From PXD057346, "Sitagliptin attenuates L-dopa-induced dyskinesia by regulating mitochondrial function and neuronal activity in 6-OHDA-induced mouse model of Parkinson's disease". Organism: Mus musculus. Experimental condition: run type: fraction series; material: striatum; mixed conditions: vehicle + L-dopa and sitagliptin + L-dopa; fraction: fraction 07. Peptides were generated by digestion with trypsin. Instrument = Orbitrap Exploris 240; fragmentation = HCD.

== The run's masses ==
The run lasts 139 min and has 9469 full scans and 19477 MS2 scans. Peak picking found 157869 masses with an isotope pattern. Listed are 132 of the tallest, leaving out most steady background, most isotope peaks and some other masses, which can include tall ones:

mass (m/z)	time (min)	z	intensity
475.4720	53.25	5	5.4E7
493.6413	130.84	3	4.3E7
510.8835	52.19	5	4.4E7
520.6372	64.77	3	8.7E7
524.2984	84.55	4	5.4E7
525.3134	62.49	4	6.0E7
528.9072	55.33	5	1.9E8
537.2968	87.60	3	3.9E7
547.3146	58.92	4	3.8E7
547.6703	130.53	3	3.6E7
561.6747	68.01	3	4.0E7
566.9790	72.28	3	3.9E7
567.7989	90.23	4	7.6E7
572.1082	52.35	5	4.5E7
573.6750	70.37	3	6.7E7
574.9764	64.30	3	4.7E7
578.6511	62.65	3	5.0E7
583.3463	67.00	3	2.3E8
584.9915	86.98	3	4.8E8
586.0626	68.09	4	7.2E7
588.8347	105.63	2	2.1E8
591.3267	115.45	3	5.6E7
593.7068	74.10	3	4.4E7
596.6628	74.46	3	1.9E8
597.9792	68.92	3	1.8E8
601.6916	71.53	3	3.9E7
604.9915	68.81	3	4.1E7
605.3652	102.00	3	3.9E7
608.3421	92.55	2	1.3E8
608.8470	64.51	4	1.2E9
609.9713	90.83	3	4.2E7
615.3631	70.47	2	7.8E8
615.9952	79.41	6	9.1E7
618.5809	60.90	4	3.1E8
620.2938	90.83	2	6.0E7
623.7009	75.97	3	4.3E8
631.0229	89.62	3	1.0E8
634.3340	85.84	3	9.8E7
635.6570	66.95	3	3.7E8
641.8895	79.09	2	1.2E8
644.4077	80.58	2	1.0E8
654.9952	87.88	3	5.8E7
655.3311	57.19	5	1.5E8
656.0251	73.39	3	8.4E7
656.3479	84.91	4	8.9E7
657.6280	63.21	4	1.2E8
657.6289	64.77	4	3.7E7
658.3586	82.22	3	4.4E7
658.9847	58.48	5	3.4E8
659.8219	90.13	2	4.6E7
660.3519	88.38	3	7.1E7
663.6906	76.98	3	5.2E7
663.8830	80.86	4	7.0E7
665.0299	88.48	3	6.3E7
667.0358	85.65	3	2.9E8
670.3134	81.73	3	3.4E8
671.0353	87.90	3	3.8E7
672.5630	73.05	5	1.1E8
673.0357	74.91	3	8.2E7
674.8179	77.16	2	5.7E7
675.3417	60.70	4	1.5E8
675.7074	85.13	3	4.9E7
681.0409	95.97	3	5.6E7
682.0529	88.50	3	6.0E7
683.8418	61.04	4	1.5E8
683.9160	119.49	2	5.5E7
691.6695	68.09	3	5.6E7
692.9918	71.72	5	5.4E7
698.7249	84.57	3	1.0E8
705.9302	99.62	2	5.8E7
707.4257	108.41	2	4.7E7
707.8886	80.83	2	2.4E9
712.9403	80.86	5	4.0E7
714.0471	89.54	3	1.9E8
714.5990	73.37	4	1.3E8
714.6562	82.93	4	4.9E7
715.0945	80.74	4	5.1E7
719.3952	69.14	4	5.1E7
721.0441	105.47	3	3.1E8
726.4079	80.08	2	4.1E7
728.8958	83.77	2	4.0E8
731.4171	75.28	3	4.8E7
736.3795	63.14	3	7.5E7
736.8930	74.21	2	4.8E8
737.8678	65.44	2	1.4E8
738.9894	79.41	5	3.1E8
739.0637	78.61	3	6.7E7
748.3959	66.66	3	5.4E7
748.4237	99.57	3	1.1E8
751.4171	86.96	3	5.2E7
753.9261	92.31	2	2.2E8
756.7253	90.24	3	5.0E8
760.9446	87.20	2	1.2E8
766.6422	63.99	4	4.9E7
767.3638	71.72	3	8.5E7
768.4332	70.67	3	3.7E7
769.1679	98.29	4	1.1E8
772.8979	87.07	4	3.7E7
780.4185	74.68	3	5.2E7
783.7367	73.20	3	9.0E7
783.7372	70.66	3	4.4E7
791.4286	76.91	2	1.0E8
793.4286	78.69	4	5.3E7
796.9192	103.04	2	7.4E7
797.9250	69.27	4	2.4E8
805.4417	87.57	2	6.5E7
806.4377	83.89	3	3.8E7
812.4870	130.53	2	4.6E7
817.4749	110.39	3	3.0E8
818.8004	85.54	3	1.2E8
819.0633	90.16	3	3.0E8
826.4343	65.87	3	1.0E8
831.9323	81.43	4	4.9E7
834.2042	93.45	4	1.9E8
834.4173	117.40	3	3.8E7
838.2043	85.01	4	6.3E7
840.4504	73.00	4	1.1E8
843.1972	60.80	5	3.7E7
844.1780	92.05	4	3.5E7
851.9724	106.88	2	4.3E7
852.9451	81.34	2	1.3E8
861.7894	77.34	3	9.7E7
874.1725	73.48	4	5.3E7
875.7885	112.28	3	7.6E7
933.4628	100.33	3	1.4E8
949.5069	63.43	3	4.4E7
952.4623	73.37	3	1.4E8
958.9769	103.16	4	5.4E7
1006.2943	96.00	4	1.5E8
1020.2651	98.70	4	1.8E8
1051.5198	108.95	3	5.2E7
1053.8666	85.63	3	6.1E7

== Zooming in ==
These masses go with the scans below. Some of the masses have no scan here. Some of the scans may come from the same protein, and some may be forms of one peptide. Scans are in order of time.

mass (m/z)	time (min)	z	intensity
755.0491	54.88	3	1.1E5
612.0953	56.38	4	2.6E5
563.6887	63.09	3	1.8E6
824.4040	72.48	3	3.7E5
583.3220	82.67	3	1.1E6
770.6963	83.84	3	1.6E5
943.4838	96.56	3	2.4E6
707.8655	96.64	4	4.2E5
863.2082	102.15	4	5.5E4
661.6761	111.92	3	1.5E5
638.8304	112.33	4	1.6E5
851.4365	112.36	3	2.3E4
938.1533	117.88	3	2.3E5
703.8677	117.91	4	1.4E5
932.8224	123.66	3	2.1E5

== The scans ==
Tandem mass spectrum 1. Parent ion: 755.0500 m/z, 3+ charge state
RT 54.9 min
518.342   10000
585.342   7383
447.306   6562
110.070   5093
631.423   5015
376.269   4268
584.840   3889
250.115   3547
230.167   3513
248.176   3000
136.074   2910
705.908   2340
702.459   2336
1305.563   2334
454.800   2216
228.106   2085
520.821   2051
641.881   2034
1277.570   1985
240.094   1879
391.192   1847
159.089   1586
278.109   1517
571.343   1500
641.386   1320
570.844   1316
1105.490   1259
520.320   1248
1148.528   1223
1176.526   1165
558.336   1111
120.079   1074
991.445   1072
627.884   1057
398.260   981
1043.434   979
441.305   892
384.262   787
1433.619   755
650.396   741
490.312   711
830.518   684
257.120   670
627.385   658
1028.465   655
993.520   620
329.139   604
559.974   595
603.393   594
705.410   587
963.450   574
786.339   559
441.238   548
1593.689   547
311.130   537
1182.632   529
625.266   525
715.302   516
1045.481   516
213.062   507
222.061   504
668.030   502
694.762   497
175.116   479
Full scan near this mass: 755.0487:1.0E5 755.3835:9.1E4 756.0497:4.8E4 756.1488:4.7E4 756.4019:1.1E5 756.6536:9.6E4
Identified fragments:
376.269  y_1
447.306  y_2
518.342  y_3
631.423  y_4
702.459  y_5
830.518  y_6
993.520  y_15(2+)
278.109  b_2
391.192  b_3
991.445  b_7
1105.490  b_8
1176.526  b_9
1305.563  b_10
1433.619  b_11
250.115  a_2
963.450  a_7
1148.528  a_9
1277.570  a_10
257.120  int QQ
311.130  int AEQ-H2O
329.139  int AEQ
441.238  int QQAL
136.074  immonium Y
159.089  immonium W
230.167  tag ion
Best hit: NYLWREENAEQQALAAK(tmt) (confidence 0.99)
Source protein: Structural maintenance of chromosomes protein 3 (Smc3, Q9CW03)

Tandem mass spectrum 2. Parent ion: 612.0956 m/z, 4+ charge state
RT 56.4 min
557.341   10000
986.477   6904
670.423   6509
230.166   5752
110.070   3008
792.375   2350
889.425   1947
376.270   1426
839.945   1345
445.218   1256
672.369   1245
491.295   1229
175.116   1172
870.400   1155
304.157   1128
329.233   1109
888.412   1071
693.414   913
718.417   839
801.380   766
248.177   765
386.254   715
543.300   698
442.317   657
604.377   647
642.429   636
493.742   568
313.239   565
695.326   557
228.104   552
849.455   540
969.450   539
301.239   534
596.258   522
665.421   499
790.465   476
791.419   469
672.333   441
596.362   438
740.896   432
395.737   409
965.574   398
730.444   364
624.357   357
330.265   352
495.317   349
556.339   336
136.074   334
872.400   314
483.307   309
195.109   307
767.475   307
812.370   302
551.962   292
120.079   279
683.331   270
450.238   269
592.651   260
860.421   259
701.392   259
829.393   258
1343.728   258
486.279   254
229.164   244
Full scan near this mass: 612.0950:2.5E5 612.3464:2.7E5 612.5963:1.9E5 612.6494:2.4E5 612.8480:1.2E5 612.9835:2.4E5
Identified fragments:
175.116  y_1
304.157  y_2
596.258  y_4
695.326  y_5
792.375  y_6
889.425  y_7
445.218  y_7(2+)
986.477  y_8
493.742  y_8(2+)
1343.728  y_9
672.369  y_9(2+)
740.896  y_10(2+)
791.419  y_11(2+)
839.945  y_12(2+)
592.651  y_13(3+)
329.233  b_1
442.317  b_2
557.341  b_3
670.423  b_4
767.475  b_5
965.574  b_7
730.444  b_9(2+)
872.400  y_7-NH3
969.450  y_8-NH3
301.239  a_1
642.429  a_4
195.109  int PP
495.317  int HK(tmt)
596.362  int THK(tmt)
683.331  int PPPVYE
693.414  int PTHK(tmt)
790.465  int PPTHK(tmt)
110.070  immonium H
136.074  immonium Y
230.166  tag ion
Best hit: (tmt)-VIDLPPTHK(tmt)PPPVYEER (confidence 0.99)
Source protein: Isoform 2 of Nectin-3 (Nectin3, Q9JLB9-2) (or a close relative)

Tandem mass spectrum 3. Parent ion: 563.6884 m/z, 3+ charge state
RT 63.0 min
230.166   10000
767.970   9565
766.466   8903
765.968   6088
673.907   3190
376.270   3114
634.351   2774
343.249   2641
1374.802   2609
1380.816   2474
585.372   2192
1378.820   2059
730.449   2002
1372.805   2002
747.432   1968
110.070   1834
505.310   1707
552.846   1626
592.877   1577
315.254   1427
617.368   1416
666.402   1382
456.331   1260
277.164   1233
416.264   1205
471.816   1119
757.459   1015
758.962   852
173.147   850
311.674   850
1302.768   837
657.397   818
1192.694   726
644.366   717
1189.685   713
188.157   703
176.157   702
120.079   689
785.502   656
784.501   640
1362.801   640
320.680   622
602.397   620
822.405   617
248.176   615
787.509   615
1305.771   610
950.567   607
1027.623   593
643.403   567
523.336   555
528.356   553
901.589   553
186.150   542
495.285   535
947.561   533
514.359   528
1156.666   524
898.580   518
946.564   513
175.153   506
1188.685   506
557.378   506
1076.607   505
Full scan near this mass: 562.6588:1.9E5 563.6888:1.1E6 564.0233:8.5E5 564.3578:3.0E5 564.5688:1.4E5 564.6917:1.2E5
Identified fragments:
376.270  y_1
505.310  y_2
634.351  y_3
747.432  y_4
552.846  y_5(2+)
617.368  y_6(2+)
673.907  y_7(2+)
343.249  b_1
456.331  b_2
585.372  b_3
471.816  b_4(2+)
528.356  b_5(2+)
592.877  b_6(2+)
657.397  b_7(2+)
315.254  a_1
557.378  a_3
230.166  tag ion
Best hit: (tmt)-LLEK(tmt)IEEK(tmt) (confidence 0.99)
Source protein: Structural maintenance of chromosomes protein 3 (Smc3, Q9CW03)

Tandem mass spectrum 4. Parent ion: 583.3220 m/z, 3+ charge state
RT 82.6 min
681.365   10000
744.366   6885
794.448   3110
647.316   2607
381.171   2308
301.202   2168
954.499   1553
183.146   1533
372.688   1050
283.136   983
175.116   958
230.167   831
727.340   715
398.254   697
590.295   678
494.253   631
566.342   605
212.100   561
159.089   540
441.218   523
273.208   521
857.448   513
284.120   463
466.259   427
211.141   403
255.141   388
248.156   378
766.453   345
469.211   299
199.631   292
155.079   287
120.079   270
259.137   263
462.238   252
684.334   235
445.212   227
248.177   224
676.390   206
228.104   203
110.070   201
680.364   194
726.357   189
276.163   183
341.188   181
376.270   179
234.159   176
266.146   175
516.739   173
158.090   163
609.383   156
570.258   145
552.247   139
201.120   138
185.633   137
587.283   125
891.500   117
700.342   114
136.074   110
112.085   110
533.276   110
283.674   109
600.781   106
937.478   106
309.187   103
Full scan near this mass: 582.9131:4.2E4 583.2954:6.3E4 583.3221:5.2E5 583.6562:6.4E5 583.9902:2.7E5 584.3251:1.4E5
Identified fragments:
175.116  y_1
276.163  y_2
462.238  y_3
533.276  y_4
590.295  y_5
647.316  y_6
744.366  y_7
372.688  y_7(2+)
857.448  y_8
954.499  y_9
301.202  b_1
398.254  b_2
566.342  b_4
681.365  b_5
794.448  b_6
891.500  b_7
158.090  y_1-NH3
259.137  y_2-NH3
445.212  y_3-NH3
726.357  y_7-H2O
727.340  y_7-NH3
937.478  y_9-NH3
273.208  a_1
766.453  a_6
155.079  int PG
183.146  int LP-CO
211.141  int LP
212.100  int PGG
266.146  int PPA
283.136  int PGGA
284.120  int PAD
381.171  int PPAD
469.211  int PGGAW
494.253  int PPADL
570.258  int PGGAWT
112.085  immonium R-NH3
159.089  immonium W
230.167  tag ion
Best hit: (tmt)-APPADLPLPGGAWTR (confidence 0.99)
Source protein: PH domain leucine-rich repeat-containing protein phosphatase 1 (Phlpp1, Q8CHE4)

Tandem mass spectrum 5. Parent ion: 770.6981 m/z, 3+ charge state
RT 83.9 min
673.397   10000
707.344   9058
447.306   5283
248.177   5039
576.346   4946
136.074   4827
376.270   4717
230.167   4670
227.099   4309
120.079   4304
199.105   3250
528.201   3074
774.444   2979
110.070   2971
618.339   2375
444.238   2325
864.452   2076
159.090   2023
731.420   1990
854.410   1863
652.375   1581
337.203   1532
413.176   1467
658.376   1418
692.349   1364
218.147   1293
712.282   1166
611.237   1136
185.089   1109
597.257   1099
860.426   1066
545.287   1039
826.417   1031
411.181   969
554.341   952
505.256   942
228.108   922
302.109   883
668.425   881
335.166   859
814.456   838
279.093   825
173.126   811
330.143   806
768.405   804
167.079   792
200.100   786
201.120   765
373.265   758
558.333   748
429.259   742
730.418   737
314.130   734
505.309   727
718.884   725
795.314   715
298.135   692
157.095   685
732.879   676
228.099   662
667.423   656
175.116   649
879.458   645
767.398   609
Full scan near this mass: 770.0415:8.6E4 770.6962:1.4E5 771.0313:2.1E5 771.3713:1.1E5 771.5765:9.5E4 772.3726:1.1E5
Identified fragments: none
Best hit: not identified

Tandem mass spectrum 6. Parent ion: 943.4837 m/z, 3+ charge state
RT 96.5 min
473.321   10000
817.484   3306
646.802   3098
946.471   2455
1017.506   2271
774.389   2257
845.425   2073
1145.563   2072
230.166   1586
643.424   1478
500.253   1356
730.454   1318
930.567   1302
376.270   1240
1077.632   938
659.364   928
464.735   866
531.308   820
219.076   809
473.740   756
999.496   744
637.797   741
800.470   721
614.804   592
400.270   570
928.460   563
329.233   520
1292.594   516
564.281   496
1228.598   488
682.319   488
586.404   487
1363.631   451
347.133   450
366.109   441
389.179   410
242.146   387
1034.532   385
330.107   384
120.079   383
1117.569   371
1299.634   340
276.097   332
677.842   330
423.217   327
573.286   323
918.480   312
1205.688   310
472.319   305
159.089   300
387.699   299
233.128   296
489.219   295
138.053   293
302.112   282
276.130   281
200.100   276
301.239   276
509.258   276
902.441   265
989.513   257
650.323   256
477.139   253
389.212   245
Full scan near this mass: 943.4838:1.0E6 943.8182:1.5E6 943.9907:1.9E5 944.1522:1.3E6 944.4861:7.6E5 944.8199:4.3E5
Identified fragments:
376.270  y_1
473.321  y_2
586.404  y_3
643.424  y_4
730.454  y_5
817.484  y_6
930.567  y_7
1077.632  y_8
1205.688  y_9
329.233  b_1
400.270  b_2
531.308  b_3
659.364  b_4
774.389  b_5
845.425  b_6
946.471  b_7
1017.506  b_8
1145.563  b_9
1292.594  b_10
1363.631  b_11
928.460  b_7-H2O
999.496  b_8-H2O
1228.598  b_10-CH4SO
1299.634  b_11-CH4SO
301.239  a_1
918.480  a_7
989.513  a_8
1117.569  a_9
200.100  int AQ
219.076  int M(ox)A
242.146  int LQ
276.097  int QM(ox)
276.130  int QF
347.133  int AQM(ox)
366.109  int M(ox)AM(ox)
389.179  int M(ox)LQ
389.212  int LQF
120.079  immonium F
230.166  tag ion
Best hit: (tmt)-VAMQDATAQM(ox)AM(ox)LQFISSGLPK(tmt) (confidence 0.99)
Source protein: Aconitate hydratase, mitochondrial (Aco2, Q99KI0)

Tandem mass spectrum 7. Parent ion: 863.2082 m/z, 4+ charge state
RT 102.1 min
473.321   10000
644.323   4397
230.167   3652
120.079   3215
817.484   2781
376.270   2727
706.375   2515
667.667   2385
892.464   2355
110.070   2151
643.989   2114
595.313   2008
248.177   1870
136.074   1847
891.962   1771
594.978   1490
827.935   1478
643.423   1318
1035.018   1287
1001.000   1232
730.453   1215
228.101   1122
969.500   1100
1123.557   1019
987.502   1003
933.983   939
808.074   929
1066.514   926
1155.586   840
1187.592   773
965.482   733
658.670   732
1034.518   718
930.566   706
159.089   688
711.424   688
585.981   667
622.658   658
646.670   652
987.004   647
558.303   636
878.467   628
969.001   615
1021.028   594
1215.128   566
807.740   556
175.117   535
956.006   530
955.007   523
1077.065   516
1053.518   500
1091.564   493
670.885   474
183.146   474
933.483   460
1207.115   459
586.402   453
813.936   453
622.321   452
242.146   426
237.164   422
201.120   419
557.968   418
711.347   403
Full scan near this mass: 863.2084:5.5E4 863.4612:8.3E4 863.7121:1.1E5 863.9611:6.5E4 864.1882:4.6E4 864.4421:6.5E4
Against scan 6, the neutral mass is about 621.37 Da heavier. The peaks in common include scan 6's y_1, y_2, y_3, y_4, y_5, y_6 and y_7.
Identified fragments:
376.270  y_1
473.321  y_2
237.164  y_2(2+)
586.402  y_3
643.423  y_4
730.453  y_5
817.484  y_6
930.566  y_7
933.983  y_15(2+)
711.424  b_4
706.375  b_10(2+)
827.935  b_13(2+)
891.962  b_14(2+)
594.978  b_14(3+)
965.482  b_15(2+)
643.989  b_15(3+)
1001.000  b_16(2+)
667.667  b_16(3+)
1066.514  b_17(2+)
711.347  b_17(3+)
201.120  int IS
242.146  int LQ
120.079  immonium F
230.167  tag ion
595.313  b_14(3+)+i
644.323  b_15(3+)+i
892.464  b_14(2+)+i
Best hit: (tmt)-LRPDRVAMQDATAQM(ox)AMLQFISSGLPK(tmt) (confidence 0.98)
Source protein: Aconitate hydratase, mitochondrial (Aco2, Q99KI0)

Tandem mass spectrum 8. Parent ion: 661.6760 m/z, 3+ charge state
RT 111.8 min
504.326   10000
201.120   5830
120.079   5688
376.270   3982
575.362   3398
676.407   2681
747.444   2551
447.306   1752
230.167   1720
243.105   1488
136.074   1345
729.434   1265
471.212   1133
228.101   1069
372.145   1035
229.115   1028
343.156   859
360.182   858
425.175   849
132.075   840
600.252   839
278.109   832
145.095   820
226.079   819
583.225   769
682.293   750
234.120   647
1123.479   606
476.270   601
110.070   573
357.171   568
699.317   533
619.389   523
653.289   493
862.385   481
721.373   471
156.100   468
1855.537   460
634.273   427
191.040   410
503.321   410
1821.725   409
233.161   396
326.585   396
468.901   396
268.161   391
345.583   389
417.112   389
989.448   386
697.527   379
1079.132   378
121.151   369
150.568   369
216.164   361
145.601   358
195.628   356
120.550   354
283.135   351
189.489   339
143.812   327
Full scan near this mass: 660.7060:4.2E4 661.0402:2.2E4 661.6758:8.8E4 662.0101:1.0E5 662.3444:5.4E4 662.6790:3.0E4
Identified fragments:
376.270  y_1
447.306  y_2
504.326  y_3
575.362  y_4
676.407  y_5
747.444  y_6
229.115  b_2
343.156  b_3
471.212  b_4
600.252  b_5
699.317  b_6
862.385  b_7
1123.479  b_9
729.434  y_6-H2O
583.225  b_5-NH3
682.293  b_6-NH3
201.120  a_2
243.105  int NQ
278.109  int YN
357.171  int QEV
372.145  int NQE
425.175  int YNF
120.079  immonium F
136.074  immonium Y
230.167  tag ion
Best hit: DINQEVYNFLATAGAK(tmt) (confidence 0.99)
Source protein: Aconitate hydratase, mitochondrial (Aco2, Q99KI0)

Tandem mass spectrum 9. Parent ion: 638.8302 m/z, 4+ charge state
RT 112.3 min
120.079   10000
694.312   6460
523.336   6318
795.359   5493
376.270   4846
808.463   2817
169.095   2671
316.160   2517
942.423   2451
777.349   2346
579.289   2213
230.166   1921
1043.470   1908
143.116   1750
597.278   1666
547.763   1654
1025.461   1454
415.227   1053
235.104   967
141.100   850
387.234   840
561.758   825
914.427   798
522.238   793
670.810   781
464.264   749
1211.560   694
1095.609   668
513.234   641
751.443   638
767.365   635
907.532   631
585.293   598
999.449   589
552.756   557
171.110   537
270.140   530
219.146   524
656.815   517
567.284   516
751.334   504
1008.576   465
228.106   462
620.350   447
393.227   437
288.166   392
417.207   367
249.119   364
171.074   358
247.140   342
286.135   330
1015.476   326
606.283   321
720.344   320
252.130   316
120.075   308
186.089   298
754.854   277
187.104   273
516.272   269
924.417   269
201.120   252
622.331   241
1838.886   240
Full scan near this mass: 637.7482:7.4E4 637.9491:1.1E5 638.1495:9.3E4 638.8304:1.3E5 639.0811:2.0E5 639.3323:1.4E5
Identified fragments:
376.270  y_1
523.336  y_2
751.443  y_4
808.463  y_5
907.532  y_6
1008.576  y_7
1095.609  y_8
393.227  b_1
464.264  b_2
579.289  b_3
694.312  b_4
795.359  b_5
942.423  b_6
1043.470  b_7
1211.560  b_9
620.350  y_3-H2O
777.349  b_5-H2O
924.417  b_6-H2O
1025.461  b_7-H2O
767.365  a_5
914.427  a_6
1015.476  a_7
141.100  int PA-CO
143.116  int GI-CO
169.095  int PA
171.110  int GI
187.104  int VS
201.120  int TV
219.146  int FV-CO
247.140  int FV
249.119  int TF
252.130  int TPA-H2O
270.140  int TPA
286.135  int GID
316.160  int PAF
415.227  int PAFV
417.207  int FTPA
120.079  immonium F
230.166  tag ion
Best hit: (tmt)-YADDTFTPAFVSTVGIDFK(tmt) (confidence 0.99)
Source protein: Ras-related protein Rab-3B (Rab3b, Q9CZT8)

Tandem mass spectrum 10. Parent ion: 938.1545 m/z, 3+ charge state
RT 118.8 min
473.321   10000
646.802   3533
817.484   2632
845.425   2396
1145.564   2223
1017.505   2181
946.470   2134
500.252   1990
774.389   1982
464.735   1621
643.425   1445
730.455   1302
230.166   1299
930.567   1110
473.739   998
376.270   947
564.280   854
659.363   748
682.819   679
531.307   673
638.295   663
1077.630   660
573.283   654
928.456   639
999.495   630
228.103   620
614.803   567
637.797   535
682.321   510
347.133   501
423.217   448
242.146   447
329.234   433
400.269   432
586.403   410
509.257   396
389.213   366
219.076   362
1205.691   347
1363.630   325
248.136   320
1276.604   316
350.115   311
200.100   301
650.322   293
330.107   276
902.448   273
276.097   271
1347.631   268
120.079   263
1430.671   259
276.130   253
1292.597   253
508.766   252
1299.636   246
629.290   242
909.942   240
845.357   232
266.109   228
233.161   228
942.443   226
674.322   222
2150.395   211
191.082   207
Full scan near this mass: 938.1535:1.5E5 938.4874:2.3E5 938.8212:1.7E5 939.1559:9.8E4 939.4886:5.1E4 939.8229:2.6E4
Compared with scan 6, the neutral mass is about 15.99 Da lighter. Recurring here: scan 6's y_2, y_3, y_4, y_5, y_6, y_7, y_8 and y_9.
Identified fragments:
376.270  y_1
473.321  y_2
586.403  y_3
643.425  y_4
730.455  y_5
817.484  y_6
930.567  y_7
1077.630  y_8
1205.691  y_9
329.234  b_1
400.269  b_2
531.307  b_3
659.363  b_4
774.389  b_5
845.425  b_6
946.470  b_7
1017.505  b_8
1145.564  b_9
1292.597  b_10
1363.630  b_11
928.456  b_7-H2O
999.495  b_8-H2O
1299.636  b_11-CH4SO
1430.671  b_12-CH4SO
191.082  int M(ox)A-CO
200.100  int AQ
219.076  int M(ox)A
242.146  int LQ
248.136  int QF-CO
276.097  int QM(ox)
276.130  int QF
347.133  int AQM(ox)
350.115  int M(ox)AM
389.213  int LQF
120.079  immonium F
230.166  tag ion
Best hit: (tmt)-VAMQDATAQM(ox)AMLQFISSGLPK(tmt) (confidence 0.90) / (tmt)-VAMQDATAQMAM(ox)LQFISSGLPK(tmt) (confidence 0.10)
Source protein: Aconitate hydratase, mitochondrial (Aco2, Q99KI0)

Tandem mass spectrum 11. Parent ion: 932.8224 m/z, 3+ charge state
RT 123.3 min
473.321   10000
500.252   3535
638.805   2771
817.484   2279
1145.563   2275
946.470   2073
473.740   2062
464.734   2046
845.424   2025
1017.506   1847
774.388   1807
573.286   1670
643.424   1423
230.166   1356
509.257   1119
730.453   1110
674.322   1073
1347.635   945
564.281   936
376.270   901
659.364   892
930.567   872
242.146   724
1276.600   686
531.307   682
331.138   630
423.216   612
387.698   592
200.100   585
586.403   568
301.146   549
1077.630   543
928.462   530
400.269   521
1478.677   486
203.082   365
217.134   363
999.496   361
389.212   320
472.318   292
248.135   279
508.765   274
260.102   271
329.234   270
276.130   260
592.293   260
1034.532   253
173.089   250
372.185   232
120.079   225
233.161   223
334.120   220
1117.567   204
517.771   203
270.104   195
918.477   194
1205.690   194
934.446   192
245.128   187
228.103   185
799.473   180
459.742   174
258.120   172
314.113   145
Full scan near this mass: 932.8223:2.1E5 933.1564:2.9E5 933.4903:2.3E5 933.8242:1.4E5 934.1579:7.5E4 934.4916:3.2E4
Against scan 10, the neutral mass is about 16.00 Da lighter. Recurring here: that scan's y_2, y_3, y_4, y_5, y_6, y_7, y_8 and y_9. Shifted by that mass: scan 10's b_10 to 1276.600, b_11 to 1347.635.
Identified fragments:
376.270  y_1
473.321  y_2
586.403  y_3
643.424  y_4
730.453  y_5
817.484  y_6
930.567  y_7
1077.630  y_8
1205.690  y_9
329.234  b_1
400.269  b_2
531.307  b_3
659.364  b_4
774.388  b_5
845.424  b_6
946.470  b_7
1017.506  b_8
1145.563  b_9
1276.600  b_10
1347.635  b_11
1478.677  b_12
799.473  y_6-H2O
928.462  b_7-H2O
999.496  b_8-H2O
918.477  a_7
1117.567  a_9
173.089  int AT
200.100  int AQ
203.082  int AM
217.134  int ML-CO
242.146  int LQ
245.128  int ML
248.135  int QF-CO
260.102  int MQ
276.130  int QF
301.146  int TAQ
331.138  int AMQ
334.120  int MAM
372.185  int ATAQ
389.212  int LQF
120.079  immonium F
230.166  tag ion
Best hit: (tmt)-VAMQDATAQMAMLQFISSGLPK(tmt) (confidence 0.99)
Source protein: Aconitate hydratase, mitochondrial (Aco2, Q99KI0)

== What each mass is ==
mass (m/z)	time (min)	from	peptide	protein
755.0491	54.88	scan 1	NYLWREENAEQQALAAK(tmt)	Smc3
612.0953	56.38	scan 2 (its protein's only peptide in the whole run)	(tmt)-VIDLPPTHK(tmt)PPPVYEER	Nectin3 (or a close relative) (rests on one peptide)
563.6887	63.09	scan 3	(tmt)-LLEK(tmt)IEEK(tmt)	Smc3
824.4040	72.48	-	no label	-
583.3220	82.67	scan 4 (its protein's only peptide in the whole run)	(tmt)-APPADLPLPGGAWTR	Phlpp1 (rests on one peptide)
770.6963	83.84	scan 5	no label	-
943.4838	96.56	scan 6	(tmt)-VAMQDATAQM(ox)AM(ox)LQFISSGLPK(tmt)	Aco2
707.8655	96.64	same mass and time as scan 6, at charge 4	(tmt)-VAMQDATAQM(ox)AM(ox)LQFISSGLPK(tmt)	Aco2
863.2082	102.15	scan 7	(tmt)-LRPDRVAMQDATAQM(ox)AMLQFISSGLPK(tmt)	Aco2
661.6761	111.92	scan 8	DINQEVYNFLATAGAK(tmt)	Aco2
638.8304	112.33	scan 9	(tmt)-YADDTFTPAFVSTVGIDFK(tmt)	Rab3b
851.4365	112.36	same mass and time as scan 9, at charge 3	(tmt)-YADDTFTPAFVSTVGIDFK(tmt)	Rab3b
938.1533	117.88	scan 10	(tmt)-VAMQDATAQM(ox)AMLQFISSGLPK(tmt) (site uncertain)	Aco2
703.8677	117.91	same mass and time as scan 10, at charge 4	(tmt)-VAMQDATAQM(ox)AMLQFISSGLPK(tmt) (site uncertain)	Aco2
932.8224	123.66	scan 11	(tmt)-VAMQDATAQMAMLQFISSGLPK(tmt)	Aco2

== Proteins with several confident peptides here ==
- Scans 1 and 3: 2 peptides of Structural maintenance of chromosomes protein 3 (Smc3, Q9CW03). These scans cover residues 333-340 and 470-486 of its 1217 residues.
- Scans 6, 7, 8, 10 and 11: 3 peptides of Aconitate hydratase, mitochondrial (Aco2, Q99KI0). These scans cover residues 91-117 and 145-160 of its 780 residues.